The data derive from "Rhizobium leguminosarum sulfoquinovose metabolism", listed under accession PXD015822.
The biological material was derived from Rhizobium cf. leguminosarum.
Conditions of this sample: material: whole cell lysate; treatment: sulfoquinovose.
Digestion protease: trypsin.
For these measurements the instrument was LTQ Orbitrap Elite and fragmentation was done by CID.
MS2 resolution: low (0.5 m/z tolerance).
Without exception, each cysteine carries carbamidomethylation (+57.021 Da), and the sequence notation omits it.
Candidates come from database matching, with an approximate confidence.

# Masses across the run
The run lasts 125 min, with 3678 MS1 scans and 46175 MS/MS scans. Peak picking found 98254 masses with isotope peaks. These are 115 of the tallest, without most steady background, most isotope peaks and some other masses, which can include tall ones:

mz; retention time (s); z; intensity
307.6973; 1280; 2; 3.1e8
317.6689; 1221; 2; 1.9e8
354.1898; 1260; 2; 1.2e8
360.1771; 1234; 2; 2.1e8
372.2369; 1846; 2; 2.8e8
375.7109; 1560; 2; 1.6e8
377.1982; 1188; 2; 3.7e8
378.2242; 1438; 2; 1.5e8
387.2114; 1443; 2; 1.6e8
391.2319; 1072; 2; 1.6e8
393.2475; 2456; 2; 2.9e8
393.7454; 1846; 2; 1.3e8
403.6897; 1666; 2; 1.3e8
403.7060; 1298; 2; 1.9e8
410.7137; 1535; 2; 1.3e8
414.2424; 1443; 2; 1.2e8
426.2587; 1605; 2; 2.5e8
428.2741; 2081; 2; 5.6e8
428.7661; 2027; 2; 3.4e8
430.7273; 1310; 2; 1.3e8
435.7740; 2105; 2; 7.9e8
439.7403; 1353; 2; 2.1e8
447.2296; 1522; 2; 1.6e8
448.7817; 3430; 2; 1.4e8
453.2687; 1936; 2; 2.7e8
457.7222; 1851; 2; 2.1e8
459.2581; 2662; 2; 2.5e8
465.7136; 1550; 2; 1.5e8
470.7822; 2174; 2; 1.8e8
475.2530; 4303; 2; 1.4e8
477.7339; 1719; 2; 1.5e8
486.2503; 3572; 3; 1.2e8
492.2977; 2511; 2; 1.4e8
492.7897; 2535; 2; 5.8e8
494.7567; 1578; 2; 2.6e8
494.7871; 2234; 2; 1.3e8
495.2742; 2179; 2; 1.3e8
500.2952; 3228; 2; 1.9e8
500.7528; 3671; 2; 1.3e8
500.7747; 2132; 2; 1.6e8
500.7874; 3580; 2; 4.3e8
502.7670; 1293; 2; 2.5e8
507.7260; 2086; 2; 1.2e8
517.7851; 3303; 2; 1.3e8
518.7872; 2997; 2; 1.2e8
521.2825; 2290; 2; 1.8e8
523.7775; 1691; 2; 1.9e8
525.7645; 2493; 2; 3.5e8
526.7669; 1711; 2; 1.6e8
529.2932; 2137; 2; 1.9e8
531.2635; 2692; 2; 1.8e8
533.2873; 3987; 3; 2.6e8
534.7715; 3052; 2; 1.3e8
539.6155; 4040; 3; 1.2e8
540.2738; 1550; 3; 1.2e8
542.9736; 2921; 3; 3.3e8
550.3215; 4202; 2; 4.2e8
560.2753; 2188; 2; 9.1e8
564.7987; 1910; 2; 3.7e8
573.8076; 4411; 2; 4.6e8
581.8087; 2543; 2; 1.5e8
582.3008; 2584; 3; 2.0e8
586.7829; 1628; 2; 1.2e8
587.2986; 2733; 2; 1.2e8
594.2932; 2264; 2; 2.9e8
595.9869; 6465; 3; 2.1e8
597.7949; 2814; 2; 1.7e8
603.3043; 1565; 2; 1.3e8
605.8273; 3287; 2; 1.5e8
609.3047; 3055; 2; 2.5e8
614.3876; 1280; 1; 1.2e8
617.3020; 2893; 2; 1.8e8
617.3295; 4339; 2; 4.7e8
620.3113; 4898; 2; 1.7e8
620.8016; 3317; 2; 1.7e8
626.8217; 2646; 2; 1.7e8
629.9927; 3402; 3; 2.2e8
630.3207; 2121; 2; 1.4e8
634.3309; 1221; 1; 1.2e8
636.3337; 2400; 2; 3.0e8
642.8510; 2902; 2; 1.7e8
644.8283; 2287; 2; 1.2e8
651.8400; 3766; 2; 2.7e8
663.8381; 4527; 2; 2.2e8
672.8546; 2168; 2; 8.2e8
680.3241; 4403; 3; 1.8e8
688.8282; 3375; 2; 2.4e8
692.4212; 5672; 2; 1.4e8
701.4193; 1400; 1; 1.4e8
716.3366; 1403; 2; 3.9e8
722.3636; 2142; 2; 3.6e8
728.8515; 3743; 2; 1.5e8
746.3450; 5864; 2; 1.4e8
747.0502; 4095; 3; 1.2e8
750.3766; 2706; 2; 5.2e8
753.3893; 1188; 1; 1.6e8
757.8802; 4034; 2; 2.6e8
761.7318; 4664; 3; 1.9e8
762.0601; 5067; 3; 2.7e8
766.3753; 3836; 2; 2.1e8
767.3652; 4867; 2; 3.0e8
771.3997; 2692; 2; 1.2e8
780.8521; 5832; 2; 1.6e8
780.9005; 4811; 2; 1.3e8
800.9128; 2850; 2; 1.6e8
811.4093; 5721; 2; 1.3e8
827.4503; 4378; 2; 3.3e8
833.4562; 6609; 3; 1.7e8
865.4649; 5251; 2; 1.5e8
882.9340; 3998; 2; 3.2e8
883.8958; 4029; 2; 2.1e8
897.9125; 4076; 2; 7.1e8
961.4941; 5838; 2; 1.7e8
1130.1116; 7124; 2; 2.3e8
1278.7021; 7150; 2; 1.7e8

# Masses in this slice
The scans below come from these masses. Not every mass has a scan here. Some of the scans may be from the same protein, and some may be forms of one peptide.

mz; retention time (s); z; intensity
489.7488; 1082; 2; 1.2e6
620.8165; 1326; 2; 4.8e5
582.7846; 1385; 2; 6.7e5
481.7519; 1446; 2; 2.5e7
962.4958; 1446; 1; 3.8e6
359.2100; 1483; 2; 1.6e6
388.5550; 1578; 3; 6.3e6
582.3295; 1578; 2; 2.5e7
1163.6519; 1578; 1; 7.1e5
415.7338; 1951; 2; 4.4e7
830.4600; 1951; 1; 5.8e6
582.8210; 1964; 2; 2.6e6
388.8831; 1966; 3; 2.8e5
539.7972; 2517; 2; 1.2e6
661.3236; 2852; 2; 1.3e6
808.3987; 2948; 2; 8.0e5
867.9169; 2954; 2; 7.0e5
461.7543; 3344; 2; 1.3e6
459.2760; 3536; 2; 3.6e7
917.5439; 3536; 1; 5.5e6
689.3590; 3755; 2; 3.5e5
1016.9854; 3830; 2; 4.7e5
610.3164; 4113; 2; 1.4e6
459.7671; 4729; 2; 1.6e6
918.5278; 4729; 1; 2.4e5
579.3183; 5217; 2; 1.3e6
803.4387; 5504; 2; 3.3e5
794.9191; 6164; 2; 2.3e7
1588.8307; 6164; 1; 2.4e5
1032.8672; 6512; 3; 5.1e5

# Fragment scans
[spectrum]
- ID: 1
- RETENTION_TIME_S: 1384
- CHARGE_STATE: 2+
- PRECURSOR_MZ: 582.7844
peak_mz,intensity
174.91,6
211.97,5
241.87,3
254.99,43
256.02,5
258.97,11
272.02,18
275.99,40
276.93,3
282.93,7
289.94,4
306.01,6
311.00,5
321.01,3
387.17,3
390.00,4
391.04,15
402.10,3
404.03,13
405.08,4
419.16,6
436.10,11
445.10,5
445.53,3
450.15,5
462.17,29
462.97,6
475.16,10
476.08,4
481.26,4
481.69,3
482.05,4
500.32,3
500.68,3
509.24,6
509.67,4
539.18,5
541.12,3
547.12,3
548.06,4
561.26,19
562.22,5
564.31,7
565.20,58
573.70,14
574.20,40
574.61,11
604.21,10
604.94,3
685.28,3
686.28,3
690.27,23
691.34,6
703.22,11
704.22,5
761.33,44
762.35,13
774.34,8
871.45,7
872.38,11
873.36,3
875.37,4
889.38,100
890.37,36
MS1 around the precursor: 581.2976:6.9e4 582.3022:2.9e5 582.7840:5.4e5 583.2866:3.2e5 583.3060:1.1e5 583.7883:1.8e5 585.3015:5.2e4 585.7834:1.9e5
Annotated peaks: y3 at 391.04 | y4 at 462.17 | y5 at 561.26 | y6 at 690.27 | y7 at 761.33 | y8 at 889.38 | b2 at 275.99 | b3 at 404.03 | b4 at 475.16 | b5 at 604.21 | b6 at 703.22 | b7 at 774.34 | b8 at 875.37 | y8-H2O at 871.45 | y8-NH3 at 872.38 | b2-NH3 at 258.97 | b3-NH3 at 387.17 | b6-H2O at 685.28 | b6-NH3 at 686.28 | y2-H2O or y5-H2O^2 at 272.02 | prec-H2O^2 at 574.20 | b3 iso1 at 405.08 | y4 iso1 at 462.97 | b4 iso1 at 476.08 | y5 iso1 at 562.22 | y6 iso1 at 691.34 | b6 iso1 at 704.22 | y7 iso1 at 762.35 | y8-NH3 iso1 at 873.36 | y8 iso1 at 890.37
Assignment: FQQAEVATDR
Estimated confidence: 0.99
Lower-ranked matches: none in contention

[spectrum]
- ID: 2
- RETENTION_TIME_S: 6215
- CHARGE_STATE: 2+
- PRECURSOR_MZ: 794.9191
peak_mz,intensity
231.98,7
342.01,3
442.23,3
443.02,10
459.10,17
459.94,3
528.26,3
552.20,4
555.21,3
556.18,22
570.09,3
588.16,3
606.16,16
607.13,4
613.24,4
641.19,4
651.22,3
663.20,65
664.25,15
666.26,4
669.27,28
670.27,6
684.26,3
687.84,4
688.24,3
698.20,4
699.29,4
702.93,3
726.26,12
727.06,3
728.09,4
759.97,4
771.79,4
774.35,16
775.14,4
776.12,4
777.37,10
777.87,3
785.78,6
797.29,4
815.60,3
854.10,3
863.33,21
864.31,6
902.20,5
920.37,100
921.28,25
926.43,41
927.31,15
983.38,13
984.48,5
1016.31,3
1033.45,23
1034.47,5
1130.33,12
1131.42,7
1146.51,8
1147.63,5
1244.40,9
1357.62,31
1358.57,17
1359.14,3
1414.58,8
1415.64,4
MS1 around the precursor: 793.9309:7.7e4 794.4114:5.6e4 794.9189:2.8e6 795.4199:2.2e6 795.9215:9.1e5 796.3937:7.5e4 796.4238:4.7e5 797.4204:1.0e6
Annotated peaks: y2 at 231.98 | y4 at 459.10 | y5 at 606.16 | y6 at 663.20 | y8 at 863.33 | y9 at 920.37 | y10 at 1033.45 | y11 at 1146.51 | y13^2 at 687.84 | b4 at 443.02 | b5 at 556.18 | b6 at 669.27 | b7 at 726.26 | b8 at 797.29 | b9 at 926.43 | b10 at 983.38 | b11 at 1130.33 | b12 at 1244.40 | b13 at 1357.62 | b14 at 1414.58 | y5-H2O at 588.16 | y7-H2O at 774.35 | y10-NH3 at 1016.31 | b6-H2O at 651.22 | a5 at 528.26 | a6 at 641.19 | prec-H2O^2 at 785.78 | y4 iso1 at 459.94 | y5 iso1 at 607.13 | y6 iso1 at 664.25 | b6 iso1 at 670.27 | b7 iso1 at 727.06 | y8 iso1 at 864.31 | y9 iso1 at 921.28 | b9 iso1 at 927.31 | b10 iso1 at 984.48 | y10 iso1 at 1034.47 | b11 iso1 at 1131.42 | y11 iso1 at 1147.63 | b13 iso1 at 1358.57 | b14 iso1 at 1415.64
Assignment: DVVEILGAEGFNIGR
Estimated confidence: 0.99
Lower-ranked matches: none in contention

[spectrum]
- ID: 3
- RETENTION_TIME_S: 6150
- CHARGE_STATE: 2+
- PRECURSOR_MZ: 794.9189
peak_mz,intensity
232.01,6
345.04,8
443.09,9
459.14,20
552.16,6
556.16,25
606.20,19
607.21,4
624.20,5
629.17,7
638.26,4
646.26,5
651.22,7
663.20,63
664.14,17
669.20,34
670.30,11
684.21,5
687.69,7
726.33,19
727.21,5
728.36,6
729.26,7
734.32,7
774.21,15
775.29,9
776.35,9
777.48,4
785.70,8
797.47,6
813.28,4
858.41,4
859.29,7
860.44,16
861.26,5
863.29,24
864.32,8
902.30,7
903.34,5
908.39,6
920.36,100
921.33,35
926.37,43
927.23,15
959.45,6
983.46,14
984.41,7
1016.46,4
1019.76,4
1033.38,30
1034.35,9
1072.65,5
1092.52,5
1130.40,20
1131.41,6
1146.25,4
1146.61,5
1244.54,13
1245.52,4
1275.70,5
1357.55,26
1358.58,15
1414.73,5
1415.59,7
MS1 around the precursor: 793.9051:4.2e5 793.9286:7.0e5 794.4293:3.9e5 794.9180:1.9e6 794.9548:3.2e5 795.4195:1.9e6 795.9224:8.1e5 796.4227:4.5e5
Same precursor as scan 2. Recurring here: that scan's y4, y5, y6, y8, y9, y10, y11 and y13^2.
Annotated peaks: y2 at 232.01 | y3 at 345.04 | y4 at 459.14 | y5 at 606.20 | y6 at 663.20 | y8 at 863.29 | y9 at 920.36 | y10 at 1033.38 | y11 at 1146.61 | y12^2 at 638.26 | y13^2 at 687.69 | b4 at 443.09 | b5 at 556.16 | b6 at 669.20 | b7 at 726.33 | b9 at 926.37 | b10 at 983.46 | b11 at 1130.40 | b12 at 1244.54 | b13 at 1357.55 | b14 at 1414.73 | y6-NH3 at 646.26 | y7-H2O at 774.21 | y9-H2O at 902.30 | y10-NH3 at 1016.46 | b6-H2O at 651.22 | b9-H2O at 908.39 | y5 iso1 at 607.21 | y6 iso1 at 664.14 | b6 iso1 at 670.30 | b7 iso1 at 727.21 | y8 iso1 at 864.32 | y9 iso1 at 921.33 | b9 iso1 at 927.23 | b10 iso1 at 984.41 | y10 iso1 at 1034.35 | b11 iso1 at 1131.41 | b12 iso1 at 1245.52 | b13 iso1 at 1358.58
Assignment: DVVEILGAEGFNIGR
Estimated confidence: 0.99
Lower-ranked matches: none in contention

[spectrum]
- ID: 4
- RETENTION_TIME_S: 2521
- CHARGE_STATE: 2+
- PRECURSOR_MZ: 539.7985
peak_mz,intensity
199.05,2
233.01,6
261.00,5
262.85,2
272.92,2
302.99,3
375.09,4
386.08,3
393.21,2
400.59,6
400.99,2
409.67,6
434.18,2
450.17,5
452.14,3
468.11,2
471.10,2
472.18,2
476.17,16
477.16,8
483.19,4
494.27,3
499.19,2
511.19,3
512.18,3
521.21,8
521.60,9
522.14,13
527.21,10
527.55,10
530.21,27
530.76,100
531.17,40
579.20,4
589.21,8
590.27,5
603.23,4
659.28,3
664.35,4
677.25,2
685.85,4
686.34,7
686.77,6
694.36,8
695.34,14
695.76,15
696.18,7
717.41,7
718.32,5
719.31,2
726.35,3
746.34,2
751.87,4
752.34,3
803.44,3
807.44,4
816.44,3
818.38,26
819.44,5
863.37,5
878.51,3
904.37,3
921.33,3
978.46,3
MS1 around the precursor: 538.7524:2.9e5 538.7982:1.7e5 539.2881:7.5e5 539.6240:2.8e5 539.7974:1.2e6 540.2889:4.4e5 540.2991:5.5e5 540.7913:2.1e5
Annotated peaks: y3 at 375.09 | y4 at 476.17 | y5 at 589.21 | y6 at 717.41 | y7 at 818.38 | b2 at 261.00 | b5 at 603.23 | b8 at 904.37 | b6-H2O at 686.34 | a2 at 233.01 | prec-H2O^2 at 530.76 | y7 iso1 at 819.44
Assignment: IFTQLTAER
Estimated confidence: 0.95
Lower-ranked matches: none in contention

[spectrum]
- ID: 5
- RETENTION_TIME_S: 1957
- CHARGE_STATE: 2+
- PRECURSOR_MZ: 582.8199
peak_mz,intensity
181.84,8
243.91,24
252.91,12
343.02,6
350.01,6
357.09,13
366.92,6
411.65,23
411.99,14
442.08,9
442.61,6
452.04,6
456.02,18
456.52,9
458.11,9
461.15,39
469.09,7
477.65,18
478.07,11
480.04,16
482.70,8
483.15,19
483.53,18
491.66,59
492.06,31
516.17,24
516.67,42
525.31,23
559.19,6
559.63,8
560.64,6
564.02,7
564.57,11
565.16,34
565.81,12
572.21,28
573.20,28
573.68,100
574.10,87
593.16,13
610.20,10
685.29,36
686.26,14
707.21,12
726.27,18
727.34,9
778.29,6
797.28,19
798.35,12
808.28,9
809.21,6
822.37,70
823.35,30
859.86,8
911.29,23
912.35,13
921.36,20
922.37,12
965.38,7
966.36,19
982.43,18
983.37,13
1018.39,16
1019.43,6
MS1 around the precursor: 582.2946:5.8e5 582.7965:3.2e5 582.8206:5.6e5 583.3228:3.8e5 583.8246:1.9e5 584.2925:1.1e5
Annotated peaks: y3 at 357.09 | y4 at 458.11 | y5 at 572.21 | y6 at 685.29 | y7 at 822.37 | y7^2 at 411.65 | y8 at 921.36 | y8^2 at 461.15 | y9^2 at 525.31 | b2 at 243.91 | b3 at 343.02 | b4 at 480.04 | b5 at 593.16 | b6 at 707.21 | b7 at 808.28 | b9 at 1018.39 | a4 at 452.04 | prec-H2O^2 at 573.68 | y6 iso1 at 686.26 | b7 iso1 at 809.21 | y7 iso1 at 823.35 | y8 iso1 at 922.37 | b9 iso1 at 1019.43
Assignment: N[Deamidated]QVHLNTPIK
Estimated confidence: 0.95
Lower-ranked matches: NQ[Deamidated]VHLNTPIK (prob. 0.05)

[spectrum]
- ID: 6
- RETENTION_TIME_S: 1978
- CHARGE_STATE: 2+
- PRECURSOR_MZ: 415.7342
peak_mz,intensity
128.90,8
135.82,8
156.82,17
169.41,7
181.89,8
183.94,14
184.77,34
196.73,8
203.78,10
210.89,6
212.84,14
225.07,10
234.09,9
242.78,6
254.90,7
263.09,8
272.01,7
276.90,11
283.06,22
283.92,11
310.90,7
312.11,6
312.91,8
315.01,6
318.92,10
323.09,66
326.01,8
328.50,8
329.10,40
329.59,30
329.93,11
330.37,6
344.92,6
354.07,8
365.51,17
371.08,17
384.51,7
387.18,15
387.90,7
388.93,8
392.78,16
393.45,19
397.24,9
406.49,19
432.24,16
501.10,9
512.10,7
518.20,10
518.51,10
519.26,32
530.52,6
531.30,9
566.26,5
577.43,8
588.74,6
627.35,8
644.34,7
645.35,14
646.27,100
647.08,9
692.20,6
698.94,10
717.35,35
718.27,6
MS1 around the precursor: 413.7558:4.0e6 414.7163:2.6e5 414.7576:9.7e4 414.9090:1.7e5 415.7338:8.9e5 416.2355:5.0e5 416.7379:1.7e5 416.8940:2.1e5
Annotated peaks: y3 at 318.92 | y4 at 432.24 | y5 at 531.30 | y6 at 646.27 | y7 at 717.35 | b2 at 184.77 | b5 at 512.10 | b6 at 627.35 | a3 at 272.01 | y6 iso1 at 647.08 | y7 iso1 at 718.27
Assignment: IADVLDGK
Estimated confidence: 0.99
Lower-ranked matches: none in contention

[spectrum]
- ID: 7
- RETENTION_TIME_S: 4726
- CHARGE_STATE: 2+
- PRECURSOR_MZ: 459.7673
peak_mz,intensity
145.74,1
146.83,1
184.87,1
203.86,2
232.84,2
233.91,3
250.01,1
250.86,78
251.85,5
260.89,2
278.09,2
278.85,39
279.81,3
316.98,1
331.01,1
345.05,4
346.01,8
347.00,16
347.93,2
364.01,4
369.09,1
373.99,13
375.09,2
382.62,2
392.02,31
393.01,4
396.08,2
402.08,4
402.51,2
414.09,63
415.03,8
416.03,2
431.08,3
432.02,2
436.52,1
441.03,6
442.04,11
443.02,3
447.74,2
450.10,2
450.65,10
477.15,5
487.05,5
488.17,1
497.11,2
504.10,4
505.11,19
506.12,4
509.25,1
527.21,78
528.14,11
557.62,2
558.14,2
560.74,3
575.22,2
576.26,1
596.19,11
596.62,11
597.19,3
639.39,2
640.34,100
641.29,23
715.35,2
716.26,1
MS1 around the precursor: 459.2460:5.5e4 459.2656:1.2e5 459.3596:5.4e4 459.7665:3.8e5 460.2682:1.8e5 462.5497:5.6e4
Annotated peaks: y2 at 203.86 | y4 at 414.09 | y5 at 527.21 | y6 at 640.34 | y7^2 at 402.08 | b2 at 278.85 | b3 at 392.02 | b4 at 505.11 | b6 at 715.35 | y4-H2O at 396.08 | b3-H2O at 373.99 | b4-H2O at 487.05 | a2 at 250.86 | a3 at 364.01 | a4 at 477.15 | prec-H2O^2 at 450.65 | b3 iso1 at 393.01 | y4 iso1 at 415.03 | b4 iso1 at 506.12 | y5 iso1 at 528.14 | y6 iso1 at 641.29 | b6 iso1 at 716.26
Assignment: N[Deamidated]YLLPLGK
Estimated confidence: 0.95
Lower-ranked matches: none in contention

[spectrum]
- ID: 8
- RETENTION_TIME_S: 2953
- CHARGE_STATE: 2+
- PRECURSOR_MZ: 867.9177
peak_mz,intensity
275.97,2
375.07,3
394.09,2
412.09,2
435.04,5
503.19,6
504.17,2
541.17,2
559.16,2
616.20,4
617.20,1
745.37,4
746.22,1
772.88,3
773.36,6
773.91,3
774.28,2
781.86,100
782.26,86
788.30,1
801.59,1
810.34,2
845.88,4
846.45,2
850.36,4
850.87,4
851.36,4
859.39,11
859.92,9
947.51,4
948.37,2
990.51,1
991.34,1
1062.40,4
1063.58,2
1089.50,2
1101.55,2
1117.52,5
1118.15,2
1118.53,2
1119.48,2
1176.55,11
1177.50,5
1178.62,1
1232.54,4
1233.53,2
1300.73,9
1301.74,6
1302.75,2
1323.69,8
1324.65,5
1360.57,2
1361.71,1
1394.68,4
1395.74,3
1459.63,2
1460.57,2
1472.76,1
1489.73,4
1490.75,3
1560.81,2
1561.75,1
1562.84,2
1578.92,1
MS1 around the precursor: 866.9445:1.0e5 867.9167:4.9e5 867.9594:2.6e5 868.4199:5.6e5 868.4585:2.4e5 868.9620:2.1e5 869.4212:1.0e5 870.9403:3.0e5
Annotated peaks: y4 at 503.19 | y6 at 745.37 | y8 at 947.51 | y9 at 1062.40 | y10 at 1176.55 | y11 at 1323.69 | y12 at 1394.68 | y14^2 at 781.86 | b8 at 788.30 | b12 at 1232.54 | b13 at 1360.57 | b14 at 1459.63 | b15 at 1560.81 | y14-H2O^2 at 772.88 | b5-H2O at 394.09 | b6-H2O at 541.17 | y4 iso1 at 504.17 | y6 iso1 at 746.22 | y8 iso1 at 948.37 | y9 iso1 at 1063.58 | y10 iso1 at 1177.50 | b12 iso1 at 1233.53 | y11 iso1 at 1324.65 | b13 iso1 at 1361.71 | y12 iso1 at 1395.74 | b14 iso1 at 1460.57 | b15 iso1 at 1561.75
Assignment: TAPAAFNDSDEIQVTR
Estimated confidence: 0.99
Lower-ranked matches: none in contention

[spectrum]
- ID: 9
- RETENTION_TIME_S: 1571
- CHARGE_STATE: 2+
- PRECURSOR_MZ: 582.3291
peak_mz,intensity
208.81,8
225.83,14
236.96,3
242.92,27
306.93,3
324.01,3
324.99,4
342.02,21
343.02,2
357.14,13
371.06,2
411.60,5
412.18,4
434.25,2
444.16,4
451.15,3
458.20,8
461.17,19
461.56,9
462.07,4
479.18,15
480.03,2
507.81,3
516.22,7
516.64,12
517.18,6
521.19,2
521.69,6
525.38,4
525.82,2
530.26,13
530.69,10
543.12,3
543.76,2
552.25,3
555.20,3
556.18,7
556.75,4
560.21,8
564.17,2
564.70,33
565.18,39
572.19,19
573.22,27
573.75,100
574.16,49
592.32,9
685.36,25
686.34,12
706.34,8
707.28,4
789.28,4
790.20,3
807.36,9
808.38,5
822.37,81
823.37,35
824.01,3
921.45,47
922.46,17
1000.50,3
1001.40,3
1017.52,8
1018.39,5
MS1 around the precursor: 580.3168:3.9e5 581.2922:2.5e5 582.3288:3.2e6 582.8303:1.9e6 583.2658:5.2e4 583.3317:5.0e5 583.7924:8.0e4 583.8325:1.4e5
Relative to scan 5, this peptide measures about 0.98 Da lighter. Recurring here: that scan's y3, y4, y5, y6, y7, y7^2 and y8.
Annotated peaks: y3 at 357.14 | y4 at 458.20 | y5 at 572.19 | y6 at 685.36 | y7 at 822.37 | y7^2 at 411.60 | y8 at 921.45 | b2 at 242.92 | b3 at 342.02 | b4 at 479.18 | b5 at 592.32 | b6 at 706.34 | b7 at 807.36 | b9 at 1017.52 | y5-NH3 at 555.20 | b3-H2O at 324.01 | b3-NH3 at 324.99 | b4-H2O at 461.17 | b7-H2O at 789.28 | b9-NH3 at 1000.50 | a4 at 451.15 | prec-H2O^2 at 573.22 | b4 iso1 at 480.03 | y6 iso1 at 686.34 | b6 iso1 at 707.28 | b7 iso1 at 808.38 | y7 iso1 at 823.37 | y8 iso1 at 922.46 | b9 iso1 at 1018.39
Assignment: NQVHLNTPIK
Estimated confidence: 0.99
Lower-ranked matches: none in contention

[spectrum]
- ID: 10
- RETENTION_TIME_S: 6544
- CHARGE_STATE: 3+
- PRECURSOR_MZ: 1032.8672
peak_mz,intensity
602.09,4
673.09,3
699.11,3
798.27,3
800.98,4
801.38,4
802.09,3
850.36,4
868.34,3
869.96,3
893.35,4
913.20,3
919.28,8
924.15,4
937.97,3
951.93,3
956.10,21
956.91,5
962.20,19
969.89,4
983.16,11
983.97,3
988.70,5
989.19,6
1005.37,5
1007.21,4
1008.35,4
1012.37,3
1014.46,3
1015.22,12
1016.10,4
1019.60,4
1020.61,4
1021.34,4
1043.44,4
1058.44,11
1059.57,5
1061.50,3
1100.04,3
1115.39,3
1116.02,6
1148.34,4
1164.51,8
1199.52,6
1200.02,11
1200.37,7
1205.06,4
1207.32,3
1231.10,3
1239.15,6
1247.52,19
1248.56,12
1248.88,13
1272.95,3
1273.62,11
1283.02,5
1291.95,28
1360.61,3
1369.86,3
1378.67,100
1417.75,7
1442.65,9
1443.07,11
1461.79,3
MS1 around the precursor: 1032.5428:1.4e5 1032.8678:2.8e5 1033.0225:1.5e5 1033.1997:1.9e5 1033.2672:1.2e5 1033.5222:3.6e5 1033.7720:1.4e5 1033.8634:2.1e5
Annotated peaks: -
Assignment: no confident match

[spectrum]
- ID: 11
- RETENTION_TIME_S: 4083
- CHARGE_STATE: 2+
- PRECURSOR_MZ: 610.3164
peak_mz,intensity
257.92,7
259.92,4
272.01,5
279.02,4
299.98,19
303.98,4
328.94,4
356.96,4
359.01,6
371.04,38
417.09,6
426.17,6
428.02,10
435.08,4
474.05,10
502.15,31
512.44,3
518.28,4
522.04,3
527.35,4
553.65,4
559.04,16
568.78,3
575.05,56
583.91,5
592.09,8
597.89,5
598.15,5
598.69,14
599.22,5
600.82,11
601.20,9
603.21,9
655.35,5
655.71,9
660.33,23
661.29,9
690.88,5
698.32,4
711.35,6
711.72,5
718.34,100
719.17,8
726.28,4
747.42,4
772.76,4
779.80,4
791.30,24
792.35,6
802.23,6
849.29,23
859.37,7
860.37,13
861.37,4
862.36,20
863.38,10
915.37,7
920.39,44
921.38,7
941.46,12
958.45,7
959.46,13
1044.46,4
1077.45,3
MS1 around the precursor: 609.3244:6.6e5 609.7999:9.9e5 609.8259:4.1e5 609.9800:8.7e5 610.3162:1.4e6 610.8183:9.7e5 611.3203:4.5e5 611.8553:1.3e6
Annotated peaks: -
Assignment: no peptide assigned

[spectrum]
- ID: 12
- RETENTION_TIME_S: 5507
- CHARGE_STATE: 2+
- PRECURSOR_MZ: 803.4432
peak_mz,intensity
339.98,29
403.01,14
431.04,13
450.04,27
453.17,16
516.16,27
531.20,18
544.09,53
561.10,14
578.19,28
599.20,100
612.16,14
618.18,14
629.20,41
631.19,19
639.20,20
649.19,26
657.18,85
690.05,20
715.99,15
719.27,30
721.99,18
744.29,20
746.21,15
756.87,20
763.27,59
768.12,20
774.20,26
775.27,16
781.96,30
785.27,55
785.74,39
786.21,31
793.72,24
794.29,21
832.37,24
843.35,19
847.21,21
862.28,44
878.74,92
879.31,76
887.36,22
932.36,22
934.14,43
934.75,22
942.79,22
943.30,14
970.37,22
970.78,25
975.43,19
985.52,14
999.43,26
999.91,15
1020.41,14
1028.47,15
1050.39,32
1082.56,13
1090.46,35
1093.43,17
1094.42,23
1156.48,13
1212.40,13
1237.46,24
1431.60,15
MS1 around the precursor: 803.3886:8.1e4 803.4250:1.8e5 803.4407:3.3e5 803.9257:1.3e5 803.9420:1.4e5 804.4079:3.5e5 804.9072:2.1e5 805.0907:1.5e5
Annotated peaks: y3 at 450.04 | y4 at 578.19 | y5 at 649.19 | y6 at 763.27 | y7 at 862.28 | y8 at 975.43 | y9 at 1090.46 | y10 at 1237.46 | b5 at 516.16 | b6 at 631.19 | b7 at 744.29 | b8 at 843.35 | b10 at 1028.47 | b11 at 1156.48 | b13 at 1431.60 | y4-NH3 at 561.10 | y6-NH3 at 746.21 | prec-H2O^2 at 794.29
Assignment: LIAAFDIVNAQFQR
Estimated confidence: 0.99
Lower-ranked matches: none in contention

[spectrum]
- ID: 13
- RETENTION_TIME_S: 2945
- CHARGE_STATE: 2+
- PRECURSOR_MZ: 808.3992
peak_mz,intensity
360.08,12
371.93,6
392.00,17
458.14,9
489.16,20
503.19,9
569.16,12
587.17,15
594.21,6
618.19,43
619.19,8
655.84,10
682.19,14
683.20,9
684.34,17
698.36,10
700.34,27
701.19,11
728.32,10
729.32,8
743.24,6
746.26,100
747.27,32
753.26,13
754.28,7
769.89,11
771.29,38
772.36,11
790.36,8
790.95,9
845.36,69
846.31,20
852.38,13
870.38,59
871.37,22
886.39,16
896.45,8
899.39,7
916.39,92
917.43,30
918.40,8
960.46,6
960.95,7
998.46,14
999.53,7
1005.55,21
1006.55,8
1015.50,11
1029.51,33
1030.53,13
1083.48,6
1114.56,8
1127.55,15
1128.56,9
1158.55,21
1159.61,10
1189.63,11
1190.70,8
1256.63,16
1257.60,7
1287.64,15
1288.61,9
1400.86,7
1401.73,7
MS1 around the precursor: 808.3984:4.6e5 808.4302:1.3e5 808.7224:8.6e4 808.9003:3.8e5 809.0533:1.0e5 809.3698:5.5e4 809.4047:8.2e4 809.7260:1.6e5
Annotated peaks: y3 at 360.08 | y4 at 489.16 | y5 at 618.19 | y6 at 746.26 | y7 at 845.36 | y8 at 916.39 | y9 at 1029.51 | y10 at 1158.55 | y11 at 1287.64 | b4 at 458.14 | b5 at 587.17 | b6 at 700.34 | b7 at 771.29 | b8 at 870.38 | b9 at 998.46 | b10 at 1127.55 | b11 at 1256.63 | y6-H2O at 728.32 | y8-NH3 at 899.39 | b5-H2O at 569.16 | b6-H2O at 682.19 | b7-H2O at 753.26 | b8-H2O at 852.38 | y5 iso1 at 619.19 | b6 iso1 at 701.19 | y6 iso1 at 747.27 | b7 iso1 at 772.36 | y7 iso1 at 846.31 | b8 iso1 at 871.37 | y8 iso1 at 917.43 | b9 iso1 at 999.53 | y9 iso1 at 1030.53 | b10 iso1 at 1128.56 | y10 iso1 at 1159.61 | b11 iso1 at 1257.60 | y11 iso1 at 1288.61
Assignment: SQLEEIAVQEENAR
Estimated confidence: 0.99
Lower-ranked matches: none in contention

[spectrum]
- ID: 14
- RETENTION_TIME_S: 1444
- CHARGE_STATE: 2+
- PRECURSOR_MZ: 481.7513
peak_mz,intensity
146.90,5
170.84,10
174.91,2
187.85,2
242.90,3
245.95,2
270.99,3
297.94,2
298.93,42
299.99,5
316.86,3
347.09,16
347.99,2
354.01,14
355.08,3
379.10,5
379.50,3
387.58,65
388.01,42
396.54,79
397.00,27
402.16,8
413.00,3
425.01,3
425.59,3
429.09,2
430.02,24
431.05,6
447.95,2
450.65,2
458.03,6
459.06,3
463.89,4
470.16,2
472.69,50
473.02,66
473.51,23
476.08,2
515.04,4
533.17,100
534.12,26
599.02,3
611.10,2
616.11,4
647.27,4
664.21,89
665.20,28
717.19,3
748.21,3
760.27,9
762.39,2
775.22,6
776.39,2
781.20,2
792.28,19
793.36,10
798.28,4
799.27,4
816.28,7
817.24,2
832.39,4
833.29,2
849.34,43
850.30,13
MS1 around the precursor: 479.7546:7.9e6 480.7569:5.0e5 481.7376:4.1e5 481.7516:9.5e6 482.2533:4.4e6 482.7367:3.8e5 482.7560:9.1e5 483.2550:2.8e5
Annotated peaks: y3 at 347.09 | y4 at 476.08 | y5 at 533.17 | y6 at 664.21 | y7 at 792.28 | y7^2 at 396.54 | y8 at 849.34 | b2 at 170.84 | b3 at 298.93 | b4 at 430.02 | b6 at 616.11 | b7 at 717.19 | b8 at 816.28 | y6-NH3 at 647.27 | y7-NH3 at 775.22 | b4-NH3 at 413.00 | b5-NH3 at 470.16 | b8-H2O at 798.28 | a3 at 270.99 | a4 at 402.16 | prec-H2O^2 at 473.02 | b4 iso1 at 431.05 | y5 iso1 at 534.12 | y6 iso1 at 665.20 | y7-NH3 iso1 at 776.39 | y7 iso1 at 793.36 | b8 iso1 at 817.24 | y8 iso1 at 850.30
Assignment: LGQMGETVK
Estimated confidence: 0.99
Lower-ranked matches: none in contention

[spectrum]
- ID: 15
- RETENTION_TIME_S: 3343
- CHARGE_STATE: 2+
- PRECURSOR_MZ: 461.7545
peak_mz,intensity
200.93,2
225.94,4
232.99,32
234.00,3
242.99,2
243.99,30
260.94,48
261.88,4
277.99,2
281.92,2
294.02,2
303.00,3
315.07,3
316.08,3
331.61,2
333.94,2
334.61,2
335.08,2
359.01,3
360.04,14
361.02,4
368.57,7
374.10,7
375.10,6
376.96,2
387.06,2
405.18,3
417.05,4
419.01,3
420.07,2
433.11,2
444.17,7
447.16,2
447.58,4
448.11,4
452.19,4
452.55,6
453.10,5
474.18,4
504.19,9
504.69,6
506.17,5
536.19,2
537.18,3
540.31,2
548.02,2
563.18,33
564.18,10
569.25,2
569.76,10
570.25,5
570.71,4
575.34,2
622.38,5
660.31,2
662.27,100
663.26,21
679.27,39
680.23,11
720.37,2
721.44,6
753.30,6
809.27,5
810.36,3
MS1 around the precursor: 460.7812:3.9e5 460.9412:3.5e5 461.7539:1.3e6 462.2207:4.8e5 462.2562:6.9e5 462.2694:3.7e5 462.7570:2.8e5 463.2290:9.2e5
Annotated peaks: y2 at 243.99 | y3 at 359.01 | y4 at 506.17 | y5 at 563.18 | y6 at 662.27 | y7 at 809.27 | b2 at 260.94 | b3 at 360.04 | b4 at 417.05 | b6 at 679.27 | b2-H2O at 242.99 | a2 at 232.99 | a5 at 536.19 | b3 iso1 at 361.02 | y6 iso1 at 663.26 | b6 iso1 at 680.23 | y7 iso1 at 810.36
Assignment: IFVGFDPK
Estimated confidence: 0.99
Lower-ranked matches: none in contention

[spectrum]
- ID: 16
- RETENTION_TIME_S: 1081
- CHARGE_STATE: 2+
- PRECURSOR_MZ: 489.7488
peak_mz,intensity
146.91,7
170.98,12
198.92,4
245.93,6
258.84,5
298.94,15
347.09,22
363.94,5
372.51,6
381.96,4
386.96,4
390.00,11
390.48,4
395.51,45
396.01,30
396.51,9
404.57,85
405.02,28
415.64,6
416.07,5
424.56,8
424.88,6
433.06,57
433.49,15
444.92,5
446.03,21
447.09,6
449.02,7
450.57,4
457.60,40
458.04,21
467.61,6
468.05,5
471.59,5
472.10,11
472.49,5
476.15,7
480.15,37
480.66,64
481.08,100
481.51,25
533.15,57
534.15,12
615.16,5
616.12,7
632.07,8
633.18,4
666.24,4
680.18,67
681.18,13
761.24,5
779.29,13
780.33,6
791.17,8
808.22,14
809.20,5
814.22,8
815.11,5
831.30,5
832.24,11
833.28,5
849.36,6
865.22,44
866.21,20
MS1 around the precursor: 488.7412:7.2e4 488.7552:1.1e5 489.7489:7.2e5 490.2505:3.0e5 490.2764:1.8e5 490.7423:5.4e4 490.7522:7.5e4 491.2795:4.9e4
Compared with scan 14, the neutral mass is about 16.00 Da heavier. Shared peaks include that scan's b2, b3, y3, y4 and y5. Shifted by that mass: that scan's b4 to 446.03, b6 to 632.07, b8 to 832.24, y6 to 680.18, y7 to 808.22.
Annotated peaks: y1 at 146.91 | y2 at 245.93 | y3 at 347.09 | y4 at 476.15 | y5 at 533.15 | y6 at 680.18 | y7 at 808.22 | y7^2 at 404.57 | y8 at 865.22 | y8^2 at 433.06 | b2 at 170.98 | b3 at 298.94 | b4 at 446.03 | b6 at 632.07 | b8 at 832.24 | y4-H2O at 458.04 | y7-NH3 at 791.17 | b6-NH3 at 615.16 | b8-H2O at 814.22 | prec-H2O^2 at 481.08 | b4 iso1 at 447.09 | y5 iso1 at 534.15 | b6 iso1 at 633.18 | y6 iso1 at 681.18 | y7 iso1 at 809.20 | b8-H2O iso1 at 815.11 | b8 iso1 at 833.28 | y8 iso1 at 866.21
Assignment: LGQM[Oxidation]GETVK
Estimated confidence: 0.99
Lower-ranked matches: none in contention

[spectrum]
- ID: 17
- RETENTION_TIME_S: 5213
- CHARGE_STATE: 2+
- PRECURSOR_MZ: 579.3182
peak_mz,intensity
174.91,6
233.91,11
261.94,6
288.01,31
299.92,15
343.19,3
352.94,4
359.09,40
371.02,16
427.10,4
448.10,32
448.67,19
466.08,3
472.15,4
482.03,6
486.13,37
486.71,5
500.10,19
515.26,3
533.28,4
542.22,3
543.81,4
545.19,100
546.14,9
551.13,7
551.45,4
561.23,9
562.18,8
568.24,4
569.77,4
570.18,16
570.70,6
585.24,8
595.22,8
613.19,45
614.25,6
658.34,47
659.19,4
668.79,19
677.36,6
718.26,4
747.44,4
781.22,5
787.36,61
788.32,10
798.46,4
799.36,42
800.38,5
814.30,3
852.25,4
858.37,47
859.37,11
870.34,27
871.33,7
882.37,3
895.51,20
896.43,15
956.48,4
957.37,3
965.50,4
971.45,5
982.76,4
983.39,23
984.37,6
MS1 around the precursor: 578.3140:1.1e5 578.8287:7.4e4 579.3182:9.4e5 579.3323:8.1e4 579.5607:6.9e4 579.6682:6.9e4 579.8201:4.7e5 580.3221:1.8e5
Annotated peaks: y1 at 174.91 | y2 at 288.01 | y3 at 359.09 | y4 at 545.19 | y5 at 658.34 | y6 at 787.36 | y7 at 858.37 | y8 at 971.45 | y8^2 at 486.13 | y9^2 at 543.81 | b3 at 299.92 | b4 at 371.02 | b5 at 500.10 | b6 at 613.19 | b7 at 799.36 | b8 at 870.34 | b9 at 983.39 | b5-H2O at 482.03 | b6-H2O at 595.22 | b7-H2O at 781.22 | b8-H2O at 852.25 | b9-H2O at 965.50 | a5 at 472.15 | a6 at 585.24 | prec-H2O^2 at 570.18 | y4 iso1 at 546.14 | b6 iso1 at 614.25 | y5 iso1 at 659.19 | y6 iso1 at 788.32 | b7 iso1 at 800.38 | y7 iso1 at 859.37 | b8 iso1 at 871.33 | b9 iso1 at 984.37
Assignment: ADIAELWALR
Estimated confidence: 0.99
Lower-ranked matches: none in contention

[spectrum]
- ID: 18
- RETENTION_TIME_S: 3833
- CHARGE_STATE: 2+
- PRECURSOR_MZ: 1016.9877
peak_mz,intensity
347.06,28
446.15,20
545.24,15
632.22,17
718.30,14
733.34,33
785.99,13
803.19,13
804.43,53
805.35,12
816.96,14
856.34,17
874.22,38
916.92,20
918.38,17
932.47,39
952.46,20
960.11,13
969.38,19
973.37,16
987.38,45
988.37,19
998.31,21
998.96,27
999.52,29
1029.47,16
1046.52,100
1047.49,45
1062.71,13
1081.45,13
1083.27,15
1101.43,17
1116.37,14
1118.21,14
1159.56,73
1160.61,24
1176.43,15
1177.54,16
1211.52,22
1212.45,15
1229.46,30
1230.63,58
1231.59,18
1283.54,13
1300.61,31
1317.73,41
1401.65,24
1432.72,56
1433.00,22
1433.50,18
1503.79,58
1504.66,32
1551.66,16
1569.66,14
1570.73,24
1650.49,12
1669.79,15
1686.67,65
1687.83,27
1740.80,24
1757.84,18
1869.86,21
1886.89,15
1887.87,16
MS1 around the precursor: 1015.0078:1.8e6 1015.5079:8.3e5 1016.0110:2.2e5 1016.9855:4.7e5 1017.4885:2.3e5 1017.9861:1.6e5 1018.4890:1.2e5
Annotated peaks: y3 at 347.06 | y4 at 446.15 | y5 at 545.24 | y6 at 632.22 | y7 at 733.34 | y8 at 804.43 | y9 at 932.47 | y10 at 1046.52 | y11 at 1159.56 | y12 at 1230.63 | y13 at 1317.73 | y14 at 1432.72 | y15 at 1503.79 | y16^2 at 816.96 | y18^2 at 916.92 | y19^2 at 952.46 | b8 at 803.19 | b9 at 874.22 | b10 at 987.38 | b11 at 1101.43 | b12 at 1229.46 | b13 at 1300.61 | b14 at 1401.65 | b17 at 1686.67 | b18 at 1757.84 | y10-NH3 at 1029.47 | b9-H2O at 856.34 | b10-H2O at 969.38 | b12-H2O at 1211.52 | b13-NH3 at 1283.54 | b16-H2O at 1569.66 | b16-NH3 at 1570.73 | b17-NH3 at 1669.79 | b18-NH3 at 1740.80 | b19-NH3 at 1869.86 | b19 or y19-NH3 at 1886.89 | y8 iso1 at 805.35 | b10 iso1 at 988.37 | y10 iso1 at 1047.49 | y11 iso1 at 1160.61 | y12 iso1 at 1231.59 | y15 iso1 at 1504.66 | b17 iso1 at 1687.83
Assignment: EAEAEADSALNQATSVVAEK
Estimated confidence: 0.99
Lower-ranked matches: none in contention

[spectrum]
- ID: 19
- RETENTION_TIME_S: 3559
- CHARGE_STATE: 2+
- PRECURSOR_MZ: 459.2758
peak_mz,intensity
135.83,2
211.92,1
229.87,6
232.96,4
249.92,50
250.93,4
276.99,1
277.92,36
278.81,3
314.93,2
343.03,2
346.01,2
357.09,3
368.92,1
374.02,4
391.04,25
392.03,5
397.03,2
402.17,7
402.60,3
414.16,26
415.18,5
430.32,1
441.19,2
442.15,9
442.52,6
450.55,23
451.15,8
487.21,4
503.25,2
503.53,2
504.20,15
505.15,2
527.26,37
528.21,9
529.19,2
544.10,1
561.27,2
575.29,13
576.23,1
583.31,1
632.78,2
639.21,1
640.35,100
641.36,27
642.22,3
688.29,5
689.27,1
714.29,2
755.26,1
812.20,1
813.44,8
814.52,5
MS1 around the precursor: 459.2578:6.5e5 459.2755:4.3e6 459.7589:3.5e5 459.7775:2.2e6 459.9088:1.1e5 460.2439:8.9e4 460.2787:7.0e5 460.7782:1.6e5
Compared with scan 7, the neutral mass is about 0.98 Da lighter. The peaks in common include that scan's y4, y5, y6 and y7^2.
Annotated peaks: y4 at 414.16 | y5 at 527.26 | y6 at 640.35 | y7^2 at 402.17 | b2 at 277.92 | b3 at 391.04 | b4 at 504.20 | b6 at 714.29 | b3-NH3 at 374.02 | b4-NH3 at 487.21 | a2 at 249.92 | prec-NH3^2 at 451.15 | b3 iso1 at 392.03 | y4 iso1 at 415.18 | b4 iso1 at 505.15 | y5 iso1 at 528.21 | y6 iso1 at 641.36
Assignment: NYLLPLGK
Estimated confidence: 0.99
Lower-ranked matches: none in contention

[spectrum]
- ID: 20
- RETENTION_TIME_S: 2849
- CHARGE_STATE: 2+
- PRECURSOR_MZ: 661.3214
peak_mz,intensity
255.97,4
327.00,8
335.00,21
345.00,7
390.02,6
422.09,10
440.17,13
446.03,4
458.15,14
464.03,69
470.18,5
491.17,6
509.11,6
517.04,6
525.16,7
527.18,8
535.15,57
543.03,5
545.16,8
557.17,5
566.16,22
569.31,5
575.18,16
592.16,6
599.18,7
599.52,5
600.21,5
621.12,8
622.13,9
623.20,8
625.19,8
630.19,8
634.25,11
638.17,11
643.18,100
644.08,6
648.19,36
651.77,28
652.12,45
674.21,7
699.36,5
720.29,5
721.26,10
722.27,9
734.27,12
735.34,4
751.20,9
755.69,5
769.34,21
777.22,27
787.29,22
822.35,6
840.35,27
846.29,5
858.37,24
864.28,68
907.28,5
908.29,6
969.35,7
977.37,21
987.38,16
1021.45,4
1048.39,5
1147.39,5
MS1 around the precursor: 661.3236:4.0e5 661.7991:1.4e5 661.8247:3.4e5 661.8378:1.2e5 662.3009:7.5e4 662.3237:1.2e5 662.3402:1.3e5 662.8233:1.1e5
Annotated peaks: y2 at 335.00 | y3 at 464.03 | y4 at 535.15 | y5 at 648.19 | y6 at 777.22 | y7 at 864.28 | y8 at 977.37 | y9 at 1048.39 | y10^2 at 575.18 | b4 at 345.00 | b5 at 458.15 | b6 at 545.16 | b7 at 674.21 | b8 at 787.29 | b9 at 858.37 | b10 at 987.38 | b11 at 1147.39 | y3-H2O at 446.03 | y5-H2O at 630.19 | y7-H2O at 846.29 | y10-H2O^2 at 566.16 | b3-H2O at 255.97 | b4-H2O at 327.00 | b5-H2O at 440.17 | b6-H2O at 527.18 | b8-H2O at 769.34 | b9-H2O at 840.35 | b10-H2O at 969.35 | prec-H2O^2 at 652.12
Assignment: ATTALSELAECR
Estimated confidence: 0.99
Lower-ranked matches: none in contention

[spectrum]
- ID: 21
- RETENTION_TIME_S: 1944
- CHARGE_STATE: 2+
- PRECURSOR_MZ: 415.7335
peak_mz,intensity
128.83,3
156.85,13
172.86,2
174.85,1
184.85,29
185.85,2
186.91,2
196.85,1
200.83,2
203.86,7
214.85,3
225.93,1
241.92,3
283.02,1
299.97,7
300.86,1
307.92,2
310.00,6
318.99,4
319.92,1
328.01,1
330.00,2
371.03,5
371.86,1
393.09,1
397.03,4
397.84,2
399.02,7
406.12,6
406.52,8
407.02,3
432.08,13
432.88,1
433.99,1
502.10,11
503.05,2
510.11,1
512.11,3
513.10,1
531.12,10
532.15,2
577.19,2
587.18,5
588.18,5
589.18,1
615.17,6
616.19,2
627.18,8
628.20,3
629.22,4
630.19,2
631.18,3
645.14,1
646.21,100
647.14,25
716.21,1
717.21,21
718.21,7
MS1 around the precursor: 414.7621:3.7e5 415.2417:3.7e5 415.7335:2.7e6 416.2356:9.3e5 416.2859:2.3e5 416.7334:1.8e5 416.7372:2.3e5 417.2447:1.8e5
Same precursor as scan 6. Recurring here: that scan's b2, b5, b6, y3, y4, y5, y6 and y7.
Annotated peaks: y2 at 203.86 | y3 at 318.99 | y4 at 432.08 | y5 at 531.12 | y6 at 646.21 | y7 at 717.21 | b2 at 184.85 | b3 at 299.97 | b4 at 399.02 | b5 at 512.11 | b6 at 627.18 | y6-NH3 at 629.22 | a2 at 156.85 | a4 at 371.03 | prec-H2O^2 at 406.52 | y5 iso1 at 532.15 | y6-NH3 iso1 at 630.19 | y6 iso1 at 647.14 | y7 iso1 at 718.21
Assignment: IADVLDGK
Estimated confidence: 0.99
Lower-ranked matches: none in contention

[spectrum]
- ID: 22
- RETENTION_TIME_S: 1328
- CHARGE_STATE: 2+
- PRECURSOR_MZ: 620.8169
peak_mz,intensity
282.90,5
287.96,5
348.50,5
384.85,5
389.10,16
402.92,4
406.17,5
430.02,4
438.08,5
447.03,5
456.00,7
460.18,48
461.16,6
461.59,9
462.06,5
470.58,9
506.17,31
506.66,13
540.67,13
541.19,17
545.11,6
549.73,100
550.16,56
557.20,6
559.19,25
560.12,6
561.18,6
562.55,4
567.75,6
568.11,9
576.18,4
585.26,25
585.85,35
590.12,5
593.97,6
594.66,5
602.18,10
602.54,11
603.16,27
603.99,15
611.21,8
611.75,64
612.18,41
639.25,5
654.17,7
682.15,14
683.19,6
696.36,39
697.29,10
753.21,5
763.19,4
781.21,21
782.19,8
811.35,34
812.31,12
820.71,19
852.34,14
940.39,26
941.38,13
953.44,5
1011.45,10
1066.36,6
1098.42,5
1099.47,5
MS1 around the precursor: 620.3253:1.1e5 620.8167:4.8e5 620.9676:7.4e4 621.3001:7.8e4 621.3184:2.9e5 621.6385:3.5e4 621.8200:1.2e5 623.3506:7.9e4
Annotated peaks: y2 at 287.96 | y3 at 389.10 | y4 at 460.18 | y5 at 559.19 | y6 at 696.36 | y7 at 811.35 | y7^2 at 406.17 | y8 at 940.39 | y8^2 at 470.58 | y9 at 1011.45 | y9^2 at 506.17 | y10 at 1098.42 | y10^2 at 549.73 | y11^2 at 585.26 | b5 at 430.02 | b6 at 545.11 | b7 at 682.15 | b8 at 781.21 | b9 at 852.34 | b10 at 953.44 | b11 at 1066.36 | y10-H2O^2 at 540.67 | b8-H2O at 763.19 | a7 at 654.17 | a8 at 753.21 | prec-H2O^2 at 611.75 | y4 iso1 at 461.16 | y5 iso1 at 560.12 | b7 iso1 at 683.19 | y6 iso1 at 697.29 | b8 iso1 at 782.19 | y7 iso1 at 812.31 | y8 iso1 at 941.38
Assignment: AASAEDHVATLR
Estimated confidence: 0.99
Lower-ranked matches: none in contention

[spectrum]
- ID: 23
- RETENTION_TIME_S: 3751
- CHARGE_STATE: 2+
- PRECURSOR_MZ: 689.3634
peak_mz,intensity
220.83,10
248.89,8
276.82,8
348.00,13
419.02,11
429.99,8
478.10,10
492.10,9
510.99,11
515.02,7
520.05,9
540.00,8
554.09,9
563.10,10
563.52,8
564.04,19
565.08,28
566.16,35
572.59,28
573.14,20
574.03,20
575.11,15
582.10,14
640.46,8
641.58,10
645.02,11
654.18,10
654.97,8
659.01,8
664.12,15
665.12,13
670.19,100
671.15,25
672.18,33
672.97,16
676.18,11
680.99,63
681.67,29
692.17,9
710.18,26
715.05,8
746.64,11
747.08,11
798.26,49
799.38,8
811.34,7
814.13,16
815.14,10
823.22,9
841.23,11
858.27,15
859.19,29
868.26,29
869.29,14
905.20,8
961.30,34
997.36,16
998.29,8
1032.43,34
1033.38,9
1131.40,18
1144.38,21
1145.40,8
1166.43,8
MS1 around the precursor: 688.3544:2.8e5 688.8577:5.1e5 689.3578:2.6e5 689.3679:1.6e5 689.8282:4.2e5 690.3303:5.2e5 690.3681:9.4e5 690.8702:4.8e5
Annotated peaks: -
Assignment: none found

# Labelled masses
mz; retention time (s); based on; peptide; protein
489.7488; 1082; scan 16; LGQM[Oxidation]GETVK; rplI
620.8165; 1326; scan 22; AASAEDHVATLR; smc
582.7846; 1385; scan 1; FQQAEVATDR; smc
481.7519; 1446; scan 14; LGQMGETVK; rplI
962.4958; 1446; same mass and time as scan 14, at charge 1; LGQMGETVK; rplI
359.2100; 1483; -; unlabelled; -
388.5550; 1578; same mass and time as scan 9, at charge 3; NQVHLNTPIK; rplI
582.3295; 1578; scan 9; NQVHLNTPIK; rplI
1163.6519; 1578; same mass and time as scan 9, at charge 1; NQVHLNTPIK; rplI
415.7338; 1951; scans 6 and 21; IADVLDGK; rplI
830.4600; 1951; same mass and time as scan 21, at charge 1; IADVLDGK; rplI
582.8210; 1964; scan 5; N[Deamidated]QVHLNTPIK (site uncertain); rplI
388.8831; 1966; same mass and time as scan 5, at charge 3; N[Deamidated]QVHLNTPIK (site uncertain); rplI
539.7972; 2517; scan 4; IFTQLTAER; smc
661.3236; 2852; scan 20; ATTALSELAECR; smc
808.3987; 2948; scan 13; SQLEEIAVQEENAR; smc
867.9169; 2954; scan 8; TAPAAFNDSDEIQVTR; smc
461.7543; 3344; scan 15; IFVGFDPK; Glycosyltransferase (A0A179BS84)
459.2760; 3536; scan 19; NYLLPLGK; rplI
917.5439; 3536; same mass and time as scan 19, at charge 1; NYLLPLGK; rplI
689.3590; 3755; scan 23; unlabelled; -
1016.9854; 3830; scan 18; EAEAEADSALNQATSVVAEK; smc
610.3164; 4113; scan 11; unlabelled; -
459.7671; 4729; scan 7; N[Deamidated]YLLPLGK; rplI
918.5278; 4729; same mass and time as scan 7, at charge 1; N[Deamidated]YLLPLGK; rplI
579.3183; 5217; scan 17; ADIAELWALR; Glycosyltransferase (A0A179BS84)
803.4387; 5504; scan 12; LIAAFDIVNAQFQR; smc
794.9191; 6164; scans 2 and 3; DVVEILGAEGFNIGR; rplI
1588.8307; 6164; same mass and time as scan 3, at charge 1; DVVEILGAEGFNIGR; rplI
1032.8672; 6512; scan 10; unlabelled; -

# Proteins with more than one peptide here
- Scans 1, 4, 8, 12, 13, 18, 20 and 22: 8 peptides of Chromosome partition protein Smc (smc, A0A6N9ZBZ3, Rhizobium laguerreae). These scans cover residues 90-105, 242-261, 383-391, 720-733, 751-760, 798-809, 868-879 and 996-1009 of its 1153 residues.
- Scans 2, 3, 5, 6, 7, 9, 14, 16, 19 and 21: 5 peptides of Large ribosomal subunit protein bL9 (rplI, A0A7Y2W495, Rhizobium laguerreae). These scans cover residues 12-20, 28-35, 68-75 and 97-121 of its 192 residues.
- Scans 15 and 17: 2 peptides of Glycosyltransferase (A4U53_02015, A0A179BS84, Rhizobium leguminosarum). These scans cover residues 8-15 and 89-98 of its 229 residues.